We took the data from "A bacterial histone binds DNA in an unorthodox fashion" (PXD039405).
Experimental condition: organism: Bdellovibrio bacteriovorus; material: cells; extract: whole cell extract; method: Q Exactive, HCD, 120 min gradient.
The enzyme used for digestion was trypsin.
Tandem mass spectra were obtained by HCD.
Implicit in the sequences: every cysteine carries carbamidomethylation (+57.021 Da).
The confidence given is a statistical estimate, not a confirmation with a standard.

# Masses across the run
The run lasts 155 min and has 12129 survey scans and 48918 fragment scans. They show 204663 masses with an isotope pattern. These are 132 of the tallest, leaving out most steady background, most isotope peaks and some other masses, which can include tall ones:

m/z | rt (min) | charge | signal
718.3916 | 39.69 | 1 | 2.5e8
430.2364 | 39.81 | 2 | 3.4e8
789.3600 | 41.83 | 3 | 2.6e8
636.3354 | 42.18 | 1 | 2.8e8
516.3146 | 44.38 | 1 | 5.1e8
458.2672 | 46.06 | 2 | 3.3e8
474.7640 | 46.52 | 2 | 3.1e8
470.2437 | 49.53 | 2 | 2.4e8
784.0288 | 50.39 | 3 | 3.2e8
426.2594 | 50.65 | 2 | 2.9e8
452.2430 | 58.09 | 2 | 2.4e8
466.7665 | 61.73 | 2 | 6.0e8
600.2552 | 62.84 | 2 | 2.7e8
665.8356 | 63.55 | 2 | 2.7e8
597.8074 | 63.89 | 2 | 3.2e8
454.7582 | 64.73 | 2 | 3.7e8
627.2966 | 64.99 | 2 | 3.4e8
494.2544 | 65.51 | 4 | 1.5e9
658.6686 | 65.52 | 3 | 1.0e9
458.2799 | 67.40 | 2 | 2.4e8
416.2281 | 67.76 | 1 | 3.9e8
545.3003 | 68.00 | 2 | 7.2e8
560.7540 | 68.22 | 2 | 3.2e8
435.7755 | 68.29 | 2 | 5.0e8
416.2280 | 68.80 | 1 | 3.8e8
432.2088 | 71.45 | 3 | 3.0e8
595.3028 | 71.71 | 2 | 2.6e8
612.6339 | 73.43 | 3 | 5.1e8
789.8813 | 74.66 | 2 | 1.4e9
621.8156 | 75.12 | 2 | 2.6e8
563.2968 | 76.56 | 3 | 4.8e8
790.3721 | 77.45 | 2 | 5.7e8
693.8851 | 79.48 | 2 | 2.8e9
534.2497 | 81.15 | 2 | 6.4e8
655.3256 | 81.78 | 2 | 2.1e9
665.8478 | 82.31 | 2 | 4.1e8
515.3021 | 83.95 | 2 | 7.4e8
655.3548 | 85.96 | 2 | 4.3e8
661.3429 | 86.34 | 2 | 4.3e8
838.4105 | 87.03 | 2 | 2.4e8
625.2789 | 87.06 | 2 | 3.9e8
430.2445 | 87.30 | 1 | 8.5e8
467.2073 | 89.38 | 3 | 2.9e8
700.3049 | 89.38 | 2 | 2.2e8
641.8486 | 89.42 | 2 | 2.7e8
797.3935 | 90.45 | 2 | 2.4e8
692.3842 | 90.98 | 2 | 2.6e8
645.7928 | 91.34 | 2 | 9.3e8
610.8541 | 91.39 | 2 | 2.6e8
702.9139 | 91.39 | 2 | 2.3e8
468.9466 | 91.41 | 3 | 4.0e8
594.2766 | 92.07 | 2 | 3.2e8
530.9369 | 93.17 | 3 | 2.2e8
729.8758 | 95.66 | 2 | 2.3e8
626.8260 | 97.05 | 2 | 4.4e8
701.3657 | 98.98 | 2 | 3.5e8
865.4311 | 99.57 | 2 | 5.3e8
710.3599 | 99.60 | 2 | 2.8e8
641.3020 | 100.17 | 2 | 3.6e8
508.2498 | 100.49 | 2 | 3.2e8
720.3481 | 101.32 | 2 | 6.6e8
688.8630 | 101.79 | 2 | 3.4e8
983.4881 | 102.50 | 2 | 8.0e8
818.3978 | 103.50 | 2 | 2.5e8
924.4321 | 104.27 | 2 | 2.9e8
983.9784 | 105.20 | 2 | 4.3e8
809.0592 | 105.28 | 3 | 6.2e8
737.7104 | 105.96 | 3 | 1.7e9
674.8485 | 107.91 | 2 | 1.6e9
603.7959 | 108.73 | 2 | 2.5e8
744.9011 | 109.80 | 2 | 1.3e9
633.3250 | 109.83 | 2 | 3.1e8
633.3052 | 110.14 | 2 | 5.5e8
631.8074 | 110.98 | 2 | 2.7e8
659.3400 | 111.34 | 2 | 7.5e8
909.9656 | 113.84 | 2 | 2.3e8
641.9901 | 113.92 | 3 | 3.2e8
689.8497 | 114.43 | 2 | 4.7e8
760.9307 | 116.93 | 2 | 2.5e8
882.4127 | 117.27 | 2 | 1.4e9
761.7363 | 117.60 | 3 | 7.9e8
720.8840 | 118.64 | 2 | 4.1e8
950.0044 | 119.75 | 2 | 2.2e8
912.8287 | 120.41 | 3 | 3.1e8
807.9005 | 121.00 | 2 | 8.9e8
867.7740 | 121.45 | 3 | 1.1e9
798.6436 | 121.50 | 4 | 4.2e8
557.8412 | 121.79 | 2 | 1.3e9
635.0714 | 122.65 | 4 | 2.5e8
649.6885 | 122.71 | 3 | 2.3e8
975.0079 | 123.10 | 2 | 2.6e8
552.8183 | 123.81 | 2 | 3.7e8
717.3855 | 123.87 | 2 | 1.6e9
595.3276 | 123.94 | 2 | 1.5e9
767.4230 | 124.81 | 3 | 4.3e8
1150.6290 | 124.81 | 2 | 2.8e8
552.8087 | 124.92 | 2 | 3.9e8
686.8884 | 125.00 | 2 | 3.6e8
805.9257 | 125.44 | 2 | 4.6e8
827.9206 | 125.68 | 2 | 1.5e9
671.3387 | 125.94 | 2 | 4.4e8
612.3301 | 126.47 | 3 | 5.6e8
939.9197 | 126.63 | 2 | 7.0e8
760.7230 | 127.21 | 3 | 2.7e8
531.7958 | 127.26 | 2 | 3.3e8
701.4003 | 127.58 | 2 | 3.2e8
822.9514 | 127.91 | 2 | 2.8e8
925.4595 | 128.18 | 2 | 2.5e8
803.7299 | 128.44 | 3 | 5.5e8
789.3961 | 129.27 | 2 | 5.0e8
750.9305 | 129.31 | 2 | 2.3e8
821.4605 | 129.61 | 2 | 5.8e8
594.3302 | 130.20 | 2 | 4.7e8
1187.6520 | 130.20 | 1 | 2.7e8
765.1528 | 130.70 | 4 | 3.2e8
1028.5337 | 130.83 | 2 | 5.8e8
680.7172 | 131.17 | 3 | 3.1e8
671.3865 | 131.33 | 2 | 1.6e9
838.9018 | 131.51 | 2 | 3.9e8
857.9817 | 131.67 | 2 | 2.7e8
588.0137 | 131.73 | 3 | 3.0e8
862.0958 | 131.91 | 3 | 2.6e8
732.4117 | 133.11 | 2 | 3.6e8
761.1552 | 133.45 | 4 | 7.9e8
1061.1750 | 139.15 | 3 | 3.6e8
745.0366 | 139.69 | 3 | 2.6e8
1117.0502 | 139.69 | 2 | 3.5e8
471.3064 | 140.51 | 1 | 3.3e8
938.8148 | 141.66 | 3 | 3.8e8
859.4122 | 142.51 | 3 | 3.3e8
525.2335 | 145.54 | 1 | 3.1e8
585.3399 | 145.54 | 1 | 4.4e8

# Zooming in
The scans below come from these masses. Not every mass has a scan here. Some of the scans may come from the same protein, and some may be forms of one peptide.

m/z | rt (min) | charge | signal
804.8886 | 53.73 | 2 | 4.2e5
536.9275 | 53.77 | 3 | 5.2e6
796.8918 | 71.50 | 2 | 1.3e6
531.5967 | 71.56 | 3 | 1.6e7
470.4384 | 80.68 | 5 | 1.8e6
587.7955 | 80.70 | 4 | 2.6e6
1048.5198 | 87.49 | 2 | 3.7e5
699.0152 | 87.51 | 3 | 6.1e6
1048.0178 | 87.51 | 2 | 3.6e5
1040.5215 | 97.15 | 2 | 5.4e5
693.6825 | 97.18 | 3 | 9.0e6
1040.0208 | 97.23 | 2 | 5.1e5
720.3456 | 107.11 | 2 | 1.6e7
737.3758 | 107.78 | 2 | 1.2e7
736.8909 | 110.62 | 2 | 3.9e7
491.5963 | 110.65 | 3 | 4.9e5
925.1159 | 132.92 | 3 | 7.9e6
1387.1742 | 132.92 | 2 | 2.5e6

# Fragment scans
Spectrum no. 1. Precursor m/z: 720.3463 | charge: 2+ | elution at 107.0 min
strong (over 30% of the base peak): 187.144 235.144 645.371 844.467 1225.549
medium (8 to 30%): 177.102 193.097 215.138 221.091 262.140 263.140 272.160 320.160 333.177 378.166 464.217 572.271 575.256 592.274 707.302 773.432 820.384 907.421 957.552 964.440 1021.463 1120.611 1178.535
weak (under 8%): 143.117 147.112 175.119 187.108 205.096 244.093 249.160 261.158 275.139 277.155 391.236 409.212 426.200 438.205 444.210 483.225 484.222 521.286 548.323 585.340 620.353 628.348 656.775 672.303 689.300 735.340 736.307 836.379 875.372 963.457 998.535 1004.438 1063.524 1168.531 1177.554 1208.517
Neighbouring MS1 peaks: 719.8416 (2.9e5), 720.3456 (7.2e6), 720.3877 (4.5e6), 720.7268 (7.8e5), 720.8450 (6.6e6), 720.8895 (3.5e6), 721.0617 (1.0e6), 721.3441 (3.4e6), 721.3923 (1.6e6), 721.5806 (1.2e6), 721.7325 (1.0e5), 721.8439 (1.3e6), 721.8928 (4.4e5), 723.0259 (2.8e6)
Putative peptide: TLGFNSLDQMADK (very strong, 99%)
Protein: Glycine dehydrogenase (decarboxylating) (gcvP, Q6MPZ6)
Peak assignments:
m/z 147.11: y1
m/z 262.14: y2
m/z 333.18: y3
m/z 464.22: y4
m/z 592.27: y5
m/z 707.30: y6
m/z 820.38: y7
m/z 907.42: y8
m/z 1021.46: y9
m/z 1168.53: y10
m/z 1225.55: y11
m/z 215.14: b2
m/z 272.16: b3
m/z 1004.44: y9-NH3
m/z 1208.52: y11-NH3
m/z 187.14: a2
m/z 177.10: internal GF-CO
m/z 205.10: internal GF
m/z 244.09: internal DQ
m/z 444.21: internal SLDQ
Probable co-eluting peptide: GYVYIAQPPLYR/2 at m/z 720.39, with y1 175.12, b2 221.09, b3 320.16, b4 483.23, y5 645.37, y6 773.43, y7 844.47, y8 957.55, y9 1120.61

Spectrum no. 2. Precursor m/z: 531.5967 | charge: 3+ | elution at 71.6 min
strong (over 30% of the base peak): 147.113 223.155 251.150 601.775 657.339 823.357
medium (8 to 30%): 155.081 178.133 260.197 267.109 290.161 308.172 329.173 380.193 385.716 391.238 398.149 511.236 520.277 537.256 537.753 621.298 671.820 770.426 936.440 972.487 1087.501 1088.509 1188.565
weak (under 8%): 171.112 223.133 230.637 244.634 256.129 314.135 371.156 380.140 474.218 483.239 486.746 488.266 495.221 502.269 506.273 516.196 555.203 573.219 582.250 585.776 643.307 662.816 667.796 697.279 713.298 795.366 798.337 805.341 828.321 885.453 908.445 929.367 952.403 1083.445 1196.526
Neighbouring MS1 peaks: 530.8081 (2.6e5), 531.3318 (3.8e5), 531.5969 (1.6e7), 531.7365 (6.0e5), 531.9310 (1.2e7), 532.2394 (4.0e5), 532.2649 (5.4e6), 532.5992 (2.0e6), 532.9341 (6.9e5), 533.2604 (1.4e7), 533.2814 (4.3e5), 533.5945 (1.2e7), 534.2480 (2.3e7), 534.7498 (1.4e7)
Putative peptide: HIGPTDSDIHEMLK (very strong, 99%)
Protein: Glycine dehydrogenase (decarboxylating) (gcvP, Q6MPZ6)
Peak assignments:
m/z 147.11: y1
m/z 260.20: y2
m/z 391.24: y3
m/z 520.28: y4
m/z 657.34: y5
m/z 329.17: y5++
m/z 770.43: y6
m/z 385.72: y6++
m/z 885.45: y7
m/z 972.49: y8
m/z 486.75: y8++
m/z 1087.50: y9
m/z 1188.57: y10
m/z 643.31: y11++
m/z 671.82: y12++
m/z 251.15: b2
m/z 308.17: b3
m/z 506.27: b5
m/z 621.30: b6
m/z 823.36: b8
m/z 936.44: b9
m/z 537.26: b10++
m/z 601.78: b11++
m/z 502.27: y4-H2O
m/z 585.78: y10-H2O++
m/z 662.82: y12-H2O++
m/z 290.16: b3-H2O
m/z 488.27: b5-H2O
m/z 244.63: b5-H2O++
m/z 805.34: b8-H2O
m/z 223.16: a2
m/z 795.37: a8
m/z 908.45: a9
m/z 155.08: internal GP
m/z 171.11: internal IG
m/z 256.13: internal GPT
m/z 267.11: internal HE
m/z 314.14: internal PTD
m/z 371.16: internal GPTD
m/z 380.14: internal HEM-H2O
m/z 380.19: internal IHE
m/z 398.15: internal HEM
m/z 495.22: internal DIHE
m/z 511.24: internal IHEM
m/z 516.20: internal PTDSD
m/z 537.75: b10++ iso1
m/z 1088.51: y9 iso1

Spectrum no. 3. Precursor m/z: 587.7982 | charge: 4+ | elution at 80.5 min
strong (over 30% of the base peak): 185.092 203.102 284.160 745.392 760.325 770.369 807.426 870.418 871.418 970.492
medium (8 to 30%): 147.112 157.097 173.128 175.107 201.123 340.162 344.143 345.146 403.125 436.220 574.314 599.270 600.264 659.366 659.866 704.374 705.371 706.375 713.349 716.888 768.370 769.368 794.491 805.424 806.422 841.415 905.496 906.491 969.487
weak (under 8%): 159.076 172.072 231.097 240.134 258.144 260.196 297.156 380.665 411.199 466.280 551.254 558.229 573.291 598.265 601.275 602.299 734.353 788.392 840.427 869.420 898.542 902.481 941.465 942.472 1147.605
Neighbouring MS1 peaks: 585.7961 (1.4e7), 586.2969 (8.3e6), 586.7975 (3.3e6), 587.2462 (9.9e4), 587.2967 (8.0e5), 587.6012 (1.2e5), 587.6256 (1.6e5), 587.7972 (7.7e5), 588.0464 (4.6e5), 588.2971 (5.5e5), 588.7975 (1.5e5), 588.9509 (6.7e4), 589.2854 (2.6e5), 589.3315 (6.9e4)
Putative peptide: TTHAYADVGN[Deamidated]GISEHGLLNHLK (very strong, 98%)
Protein: Glycine dehydrogenase (decarboxylating) (gcvP, Q6MPZ6)
Peak assignments:
m/z 147.11: y1
m/z 260.20: y2
m/z 794.49: y7
m/z 466.28: y8++
m/z 1147.61: y10
m/z 574.31: y10++
m/z 659.37: y12++
m/z 716.89: y13++
m/z 745.39: y14++
m/z 969.49: y18++
m/z 203.10: b2
m/z 340.16: b3
m/z 411.20: b4
m/z 760.33: b7
m/z 380.67: b7++
m/z 601.28: b12++
m/z 185.09: b2-H2O
m/z 175.11: a2
m/z 240.13: internal GIS-H2O
m/z 258.14: internal GIS
m/z 659.87: y12++ iso1

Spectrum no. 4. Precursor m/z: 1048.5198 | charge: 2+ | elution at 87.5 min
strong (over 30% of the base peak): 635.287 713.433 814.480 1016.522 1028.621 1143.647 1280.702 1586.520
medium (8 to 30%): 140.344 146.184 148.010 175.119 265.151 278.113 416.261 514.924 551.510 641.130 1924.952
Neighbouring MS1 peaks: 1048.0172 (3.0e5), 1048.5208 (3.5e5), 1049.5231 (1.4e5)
Putative peptide: NYIGM[Oxidation]GYHDTITPTVIQR isolated at M+1 (strong, 90%)
Protein: Glycine dehydrogenase (decarboxylating) (gcvP, Q6MPZ6)
Peak assignments:
m/z 175.12: y1
m/z 416.26: y3
m/z 713.43: y6
m/z 814.48: y7
m/z 1028.62: y9
m/z 1143.65: y10
m/z 1280.70: y11
m/z 278.11: b2

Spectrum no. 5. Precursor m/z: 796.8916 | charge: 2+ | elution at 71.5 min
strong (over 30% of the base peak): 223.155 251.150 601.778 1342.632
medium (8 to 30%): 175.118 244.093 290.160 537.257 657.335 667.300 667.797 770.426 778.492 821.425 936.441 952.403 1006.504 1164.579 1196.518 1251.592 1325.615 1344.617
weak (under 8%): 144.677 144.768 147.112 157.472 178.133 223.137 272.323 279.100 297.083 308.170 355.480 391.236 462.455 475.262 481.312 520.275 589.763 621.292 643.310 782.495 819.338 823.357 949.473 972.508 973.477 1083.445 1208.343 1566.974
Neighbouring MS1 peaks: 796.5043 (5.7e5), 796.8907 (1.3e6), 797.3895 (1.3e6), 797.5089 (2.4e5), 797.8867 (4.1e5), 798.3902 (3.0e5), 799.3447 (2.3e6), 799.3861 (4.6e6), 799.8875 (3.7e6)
The same neutral mass as scan 2, in a different charge state and at about the same time. The peaks in common include scan 2's b10++, b11++, y1, y3, y4, y5, y6 and y11++.
Putative peptide: HIGPTDSDIHEMLK (very strong, 99%)
Protein: Glycine dehydrogenase (decarboxylating) (gcvP, Q6MPZ6)
Peak assignments:
m/z 147.11: y1
m/z 391.24: y3
m/z 520.28: y4
m/z 657.34: y5
m/z 770.43: y6
m/z 643.31: y11++
m/z 1342.63: y12
m/z 251.15: b2
m/z 308.17: b3
m/z 621.29: b6
m/z 823.36: b8
m/z 936.44: b9
m/z 537.26: b10++
m/z 601.78: b11++
m/z 667.30: b12++
m/z 1325.62: y12-NH3
m/z 290.16: b3-H2O
m/z 223.16: a2

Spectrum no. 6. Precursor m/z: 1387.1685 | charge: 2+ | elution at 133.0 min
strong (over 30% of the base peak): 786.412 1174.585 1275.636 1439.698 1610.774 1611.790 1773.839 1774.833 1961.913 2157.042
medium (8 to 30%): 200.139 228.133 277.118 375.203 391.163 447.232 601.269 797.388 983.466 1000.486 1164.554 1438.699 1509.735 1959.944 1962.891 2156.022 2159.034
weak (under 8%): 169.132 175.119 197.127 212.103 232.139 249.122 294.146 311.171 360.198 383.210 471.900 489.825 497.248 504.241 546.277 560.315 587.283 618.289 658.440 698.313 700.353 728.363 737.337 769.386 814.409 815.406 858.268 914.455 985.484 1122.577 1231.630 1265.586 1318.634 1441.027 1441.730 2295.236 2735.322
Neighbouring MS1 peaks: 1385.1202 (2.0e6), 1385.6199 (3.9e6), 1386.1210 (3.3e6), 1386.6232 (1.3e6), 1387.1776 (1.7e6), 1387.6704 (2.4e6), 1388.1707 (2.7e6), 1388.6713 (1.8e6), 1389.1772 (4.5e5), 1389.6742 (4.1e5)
Putative peptide: NIFENPVWYTAYTPYQPEISQGR (very strong, 99%)
Protein: Glycine dehydrogenase (decarboxylating) (gcvP, Q6MPZ6)
Peak assignments:
m/z 175.12: y1
m/z 232.14: y2
m/z 360.20: y3
m/z 447.23: y4
m/z 560.32: y5
m/z 786.41: y7
m/z 914.46: y8
m/z 1174.59: y10
m/z 1275.64: y11
m/z 1438.70: y12
m/z 1509.74: y13
m/z 1610.77: y14
m/z 1773.84: y15
m/z 1959.94: y16
m/z 2156.02: y18
m/z 228.13: b2
m/z 375.20: b3
m/z 504.24: b4
m/z 618.29: b5
m/z 814.41: b7
m/z 1000.49: b8
m/z 769.39: y7-NH3
m/z 601.27: b5-NH3
m/z 698.31: b6-NH3
m/z 797.39: b7-NH3
m/z 983.47: b8-NH3
m/z 200.14: a2
m/z 169.13: internal PV-CO
m/z 197.13: internal PV
m/z 212.10: internal NP
m/z 249.12: internal FE-CO
m/z 277.12: internal FE
m/z 311.17: internal NPV
m/z 383.21: internal PVW
m/z 391.16: internal FEN
m/z 497.25: internal NPVW
m/z 728.36: internal PYQPEI
m/z 815.41: b7 iso1
m/z 1439.70: y12 iso1
m/z 1611.79: y14 iso1
m/z 1774.83: y15 iso1
m/z 2157.04: y18 iso1

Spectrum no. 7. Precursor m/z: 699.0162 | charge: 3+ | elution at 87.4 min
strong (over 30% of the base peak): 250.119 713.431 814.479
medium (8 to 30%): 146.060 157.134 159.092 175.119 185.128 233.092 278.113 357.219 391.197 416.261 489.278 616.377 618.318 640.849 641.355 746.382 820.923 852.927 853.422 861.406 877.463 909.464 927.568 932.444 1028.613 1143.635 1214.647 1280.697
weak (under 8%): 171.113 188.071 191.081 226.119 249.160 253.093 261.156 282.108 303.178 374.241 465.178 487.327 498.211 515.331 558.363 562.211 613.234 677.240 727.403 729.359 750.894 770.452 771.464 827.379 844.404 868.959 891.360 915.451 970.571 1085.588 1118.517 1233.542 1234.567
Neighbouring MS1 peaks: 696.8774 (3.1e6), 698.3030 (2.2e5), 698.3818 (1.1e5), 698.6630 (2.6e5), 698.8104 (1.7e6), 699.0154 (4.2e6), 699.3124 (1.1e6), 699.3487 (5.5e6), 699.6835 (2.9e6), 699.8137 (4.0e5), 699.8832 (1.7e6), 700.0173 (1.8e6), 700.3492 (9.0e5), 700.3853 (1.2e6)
Putative peptide: NYIGM[Oxidation]GYHDTITPTVIQR (very strong, 99%)
Protein: Glycine dehydrogenase (decarboxylating) (gcvP, Q6MPZ6)
Peak assignments:
m/z 175.12: y1
m/z 303.18: y2
m/z 416.26: y3
m/z 515.33: y4
m/z 616.38: y5
m/z 713.43: y6
m/z 357.22: y6++
m/z 814.48: y7
m/z 927.57: y8
m/z 1028.61: y9
m/z 1143.64: y10
m/z 1280.70: y11
m/z 640.85: y11++
m/z 750.89: y13++
m/z 852.93: y15++
m/z 909.46: y16++
m/z 278.11: b2
m/z 391.20: b3
m/z 820.92: y15-CH4SO++
m/z 844.40: y15-NH3++
m/z 877.46: y16-CH4SO++
m/z 250.12: a2
m/z 171.11: internal IG
m/z 253.09: internal HD
m/z 641.36: y11++ iso1
m/z 853.42: y15++ iso1

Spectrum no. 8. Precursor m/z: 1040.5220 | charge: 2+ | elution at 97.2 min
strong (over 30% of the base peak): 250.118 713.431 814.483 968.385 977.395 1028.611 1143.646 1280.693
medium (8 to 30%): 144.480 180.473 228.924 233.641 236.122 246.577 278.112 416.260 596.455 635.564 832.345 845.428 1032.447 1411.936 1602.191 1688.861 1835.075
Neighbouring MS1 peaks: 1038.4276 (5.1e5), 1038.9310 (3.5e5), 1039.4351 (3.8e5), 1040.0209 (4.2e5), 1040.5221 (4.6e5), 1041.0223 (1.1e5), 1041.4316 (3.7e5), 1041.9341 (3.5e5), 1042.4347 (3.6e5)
Putative peptide: NYIGMGYHDTITPTVIQR isolated at M+1 (strong, 90%)
Protein: Glycine dehydrogenase (decarboxylating) (gcvP, Q6MPZ6)
Peak assignments:
m/z 416.26: y3
m/z 713.43: y6
m/z 814.48: y7
m/z 1028.61: y9
m/z 1143.65: y10
m/z 1280.69: y11
m/z 1688.86: y15
m/z 278.11: b2
m/z 250.12: a2

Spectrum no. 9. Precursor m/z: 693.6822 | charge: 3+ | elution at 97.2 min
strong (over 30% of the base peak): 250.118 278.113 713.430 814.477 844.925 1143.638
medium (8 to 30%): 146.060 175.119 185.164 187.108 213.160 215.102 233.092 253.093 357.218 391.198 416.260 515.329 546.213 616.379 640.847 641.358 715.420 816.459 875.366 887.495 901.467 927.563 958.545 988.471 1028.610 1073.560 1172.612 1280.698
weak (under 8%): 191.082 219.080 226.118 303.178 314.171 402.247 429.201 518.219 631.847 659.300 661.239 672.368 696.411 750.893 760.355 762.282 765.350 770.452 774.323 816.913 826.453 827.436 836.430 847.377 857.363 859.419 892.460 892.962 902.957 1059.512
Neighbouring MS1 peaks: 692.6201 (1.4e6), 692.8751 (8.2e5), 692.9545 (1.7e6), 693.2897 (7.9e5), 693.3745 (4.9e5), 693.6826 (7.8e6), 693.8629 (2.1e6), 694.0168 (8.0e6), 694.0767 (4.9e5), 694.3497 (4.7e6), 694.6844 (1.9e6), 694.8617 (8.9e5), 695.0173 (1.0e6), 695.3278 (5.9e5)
Against scan 7, this peptide measures about 16.00 Da lighter. Recurring here: scan 7's y6++, y7, y8, y9, y10, y11, y11++ and y13++. Moved by the same mass, divided by the ion's charge: that scan's y15++ to 844.93, y16++ to 901.47.
Putative peptide: NYIGMGYHDTITPTVIQR (very strong, 99%)
Protein: Glycine dehydrogenase (decarboxylating) (gcvP, Q6MPZ6)
Peak assignments:
m/z 175.12: y1
m/z 303.18: y2
m/z 416.26: y3
m/z 515.33: y4
m/z 616.38: y5
m/z 713.43: y6
m/z 357.22: y6++
m/z 814.48: y7
m/z 927.56: y8
m/z 1028.61: y9
m/z 1143.64: y10
m/z 1280.70: y11
m/z 640.85: y11++
m/z 750.89: y13++
m/z 844.93: y15++
m/z 901.47: y16++
m/z 278.11: b2
m/z 391.20: b3
m/z 631.85: y11-H2O++
m/z 892.46: y16-H2O++
m/z 250.12: a2
m/z 185.16: internal VI-CO
m/z 213.16: internal VI
m/z 253.09: internal HD
m/z 892.96: y16-H2O++ iso1
Probable co-eluting peptide: DVVDAATNEVVVR/2 at m/z 693.86, with b2 215.10, b3 314.17, b4 429.20, y7 816.46, y8 887.50, y10 1073.56

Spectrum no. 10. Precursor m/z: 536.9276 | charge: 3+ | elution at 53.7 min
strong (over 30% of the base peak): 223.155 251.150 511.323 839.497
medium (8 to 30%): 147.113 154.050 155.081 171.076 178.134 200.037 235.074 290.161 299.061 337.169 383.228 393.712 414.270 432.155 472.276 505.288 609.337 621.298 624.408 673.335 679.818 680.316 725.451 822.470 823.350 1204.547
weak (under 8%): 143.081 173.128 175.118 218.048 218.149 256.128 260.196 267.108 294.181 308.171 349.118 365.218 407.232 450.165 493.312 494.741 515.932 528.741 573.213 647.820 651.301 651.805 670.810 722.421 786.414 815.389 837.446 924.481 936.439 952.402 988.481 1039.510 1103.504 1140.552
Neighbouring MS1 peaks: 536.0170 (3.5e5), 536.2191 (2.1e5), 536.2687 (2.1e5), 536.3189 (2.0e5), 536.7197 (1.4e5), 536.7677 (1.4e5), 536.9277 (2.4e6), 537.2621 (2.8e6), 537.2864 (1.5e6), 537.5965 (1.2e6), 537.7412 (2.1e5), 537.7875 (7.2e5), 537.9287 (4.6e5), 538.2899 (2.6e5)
Relative to scan 5, the neutral mass is about 15.99 Da heavier. Shared peaks include scan 5's b2, b3, b6, b8, b9 and y1. Shifted by that mass, divided by the ion's charge: that scan's y3 to 407.23, y5 to 673.34, y6 to 786.41, y11++ to 651.30.
Putative peptide: HIGPTDSDIHEM[Oxidation]LK (very strong, 99%)
Protein: Glycine dehydrogenase (decarboxylating) (gcvP, Q6MPZ6)
Peak assignments:
m/z 147.11: y1
m/z 260.20: y2
m/z 407.23: y3
m/z 673.34: y5
m/z 337.17: y5++
m/z 786.41: y6
m/z 393.71: y6++
m/z 988.48: y8
m/z 494.74: y8++
m/z 1103.50: y9
m/z 1204.55: y10
m/z 651.30: y11++
m/z 679.82: y12++
m/z 251.15: b2
m/z 308.17: b3
m/z 621.30: b6
m/z 823.35: b8
m/z 936.44: b9
m/z 472.28: y4-CH4SO
m/z 609.34: y5-CH4SO
m/z 722.42: y6-CH4SO
m/z 837.45: y7-CH4SO
m/z 924.48: y8-CH4SO
m/z 1039.51: y9-CH4SO
m/z 1140.55: y10-CH4SO
m/z 647.82: y12-CH4SO++
m/z 670.81: y12-H2O++
m/z 290.16: b3-H2O
m/z 223.16: a2
m/z 256.13: internal GPT
m/z 651.81: y11++ iso1
m/z 680.32: y12++ iso1
Probable co-eluting peptide: SM[Oxidation]NTLPPVAK/2 at m/z 537.29, with y2 218.15, b2 235.07, b3 349.12, y4 414.27, b4 450.17, y5 511.32, y6 624.41, y7 725.45, y8 839.50

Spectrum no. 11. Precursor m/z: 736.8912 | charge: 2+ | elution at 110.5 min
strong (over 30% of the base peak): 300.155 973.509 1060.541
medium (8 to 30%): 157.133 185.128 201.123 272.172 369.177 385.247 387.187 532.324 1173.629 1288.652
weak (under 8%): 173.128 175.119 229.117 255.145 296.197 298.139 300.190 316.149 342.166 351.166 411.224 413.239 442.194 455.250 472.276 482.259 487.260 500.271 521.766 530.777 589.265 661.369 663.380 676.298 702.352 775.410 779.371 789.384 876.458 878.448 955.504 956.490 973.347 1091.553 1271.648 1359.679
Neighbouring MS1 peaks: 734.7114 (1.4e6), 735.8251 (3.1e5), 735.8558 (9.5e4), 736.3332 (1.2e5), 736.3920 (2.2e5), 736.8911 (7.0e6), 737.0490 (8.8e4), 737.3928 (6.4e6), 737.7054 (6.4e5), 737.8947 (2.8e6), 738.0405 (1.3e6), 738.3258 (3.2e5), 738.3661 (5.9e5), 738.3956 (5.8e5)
Putative peptide: IADLSPTNEFIPR (very strong, 99%)
Protein: Glycine dehydrogenase (decarboxylating) (gcvP, Q6MPZ6)
Peak assignments:
m/z 175.12: y1
m/z 272.17: y2
m/z 532.32: y4
m/z 661.37: y5
m/z 775.41: y6
m/z 876.46: y7
m/z 973.51: y8
m/z 487.26: y8++
m/z 1060.54: y9
m/z 530.78: y9++
m/z 1173.63: y10
m/z 1288.65: y11
m/z 1359.68: y12
m/z 185.13: b2
m/z 300.16: b3
m/z 413.24: b4
m/z 500.27: b5
m/z 255.15: y2-NH3
m/z 955.50: y8-H2O
m/z 956.49: y8-NH3
m/z 521.77: y9-H2O++
m/z 482.26: b5-H2O
m/z 157.13: a2
m/z 385.25: a4
m/z 472.28: a5
m/z 173.13: internal LS-CO
m/z 201.12: internal LS
m/z 229.12: internal DL
m/z 298.14: internal DLS-H2O
m/z 316.15: internal DLS
m/z 387.19: internal ADLS
m/z 442.19: internal PTNE
m/z 589.27: internal PTNEF

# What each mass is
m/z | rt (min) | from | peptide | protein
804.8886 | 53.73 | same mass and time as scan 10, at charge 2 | HIGPTDSDIHEM[Oxidation]LK | gcvP
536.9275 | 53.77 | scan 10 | HIGPTDSDIHEM[Oxidation]LK | gcvP
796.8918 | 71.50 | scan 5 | HIGPTDSDIHEMLK | gcvP
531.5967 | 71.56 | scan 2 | HIGPTDSDIHEMLK | gcvP
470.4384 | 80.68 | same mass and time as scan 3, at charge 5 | TTHAYADVGN[Deamidated]GISEHGLLNHLK | gcvP
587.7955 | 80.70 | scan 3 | TTHAYADVGN[Deamidated]GISEHGLLNHLK | gcvP
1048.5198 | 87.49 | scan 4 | NYIGM[Oxidation]GYHDTITPTVIQR isolated at M+1 | gcvP
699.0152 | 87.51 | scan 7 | NYIGM[Oxidation]GYHDTITPTVIQR | gcvP
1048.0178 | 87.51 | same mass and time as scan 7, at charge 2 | NYIGM[Oxidation]GYHDTITPTVIQR | gcvP
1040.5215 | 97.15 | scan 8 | NYIGMGYHDTITPTVIQR isolated at M+1 | gcvP
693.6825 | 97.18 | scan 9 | NYIGMGYHDTITPTVIQR | gcvP
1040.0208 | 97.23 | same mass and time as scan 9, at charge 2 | NYIGMGYHDTITPTVIQR | gcvP
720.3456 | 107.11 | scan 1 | TLGFNSLDQMADK | gcvP
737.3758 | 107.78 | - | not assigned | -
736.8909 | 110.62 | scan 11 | IADLSPTNEFIPR | gcvP
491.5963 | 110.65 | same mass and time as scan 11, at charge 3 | IADLSPTNEFIPR | gcvP
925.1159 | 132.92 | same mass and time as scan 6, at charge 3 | NIFENPVWYTAYTPYQPEISQGR | gcvP
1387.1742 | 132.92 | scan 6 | NIFENPVWYTAYTPYQPEISQGR | gcvP

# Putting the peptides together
- Scans 1, 2, 3, 4, 5, 6, 7, 8, 9, 10 and 11: 6 peptides of Glycine dehydrogenase (decarboxylating) (gcvP, Q6MPZ6). These scans cover residues 3-42, 50-71 and 82-122 of its 958 residues.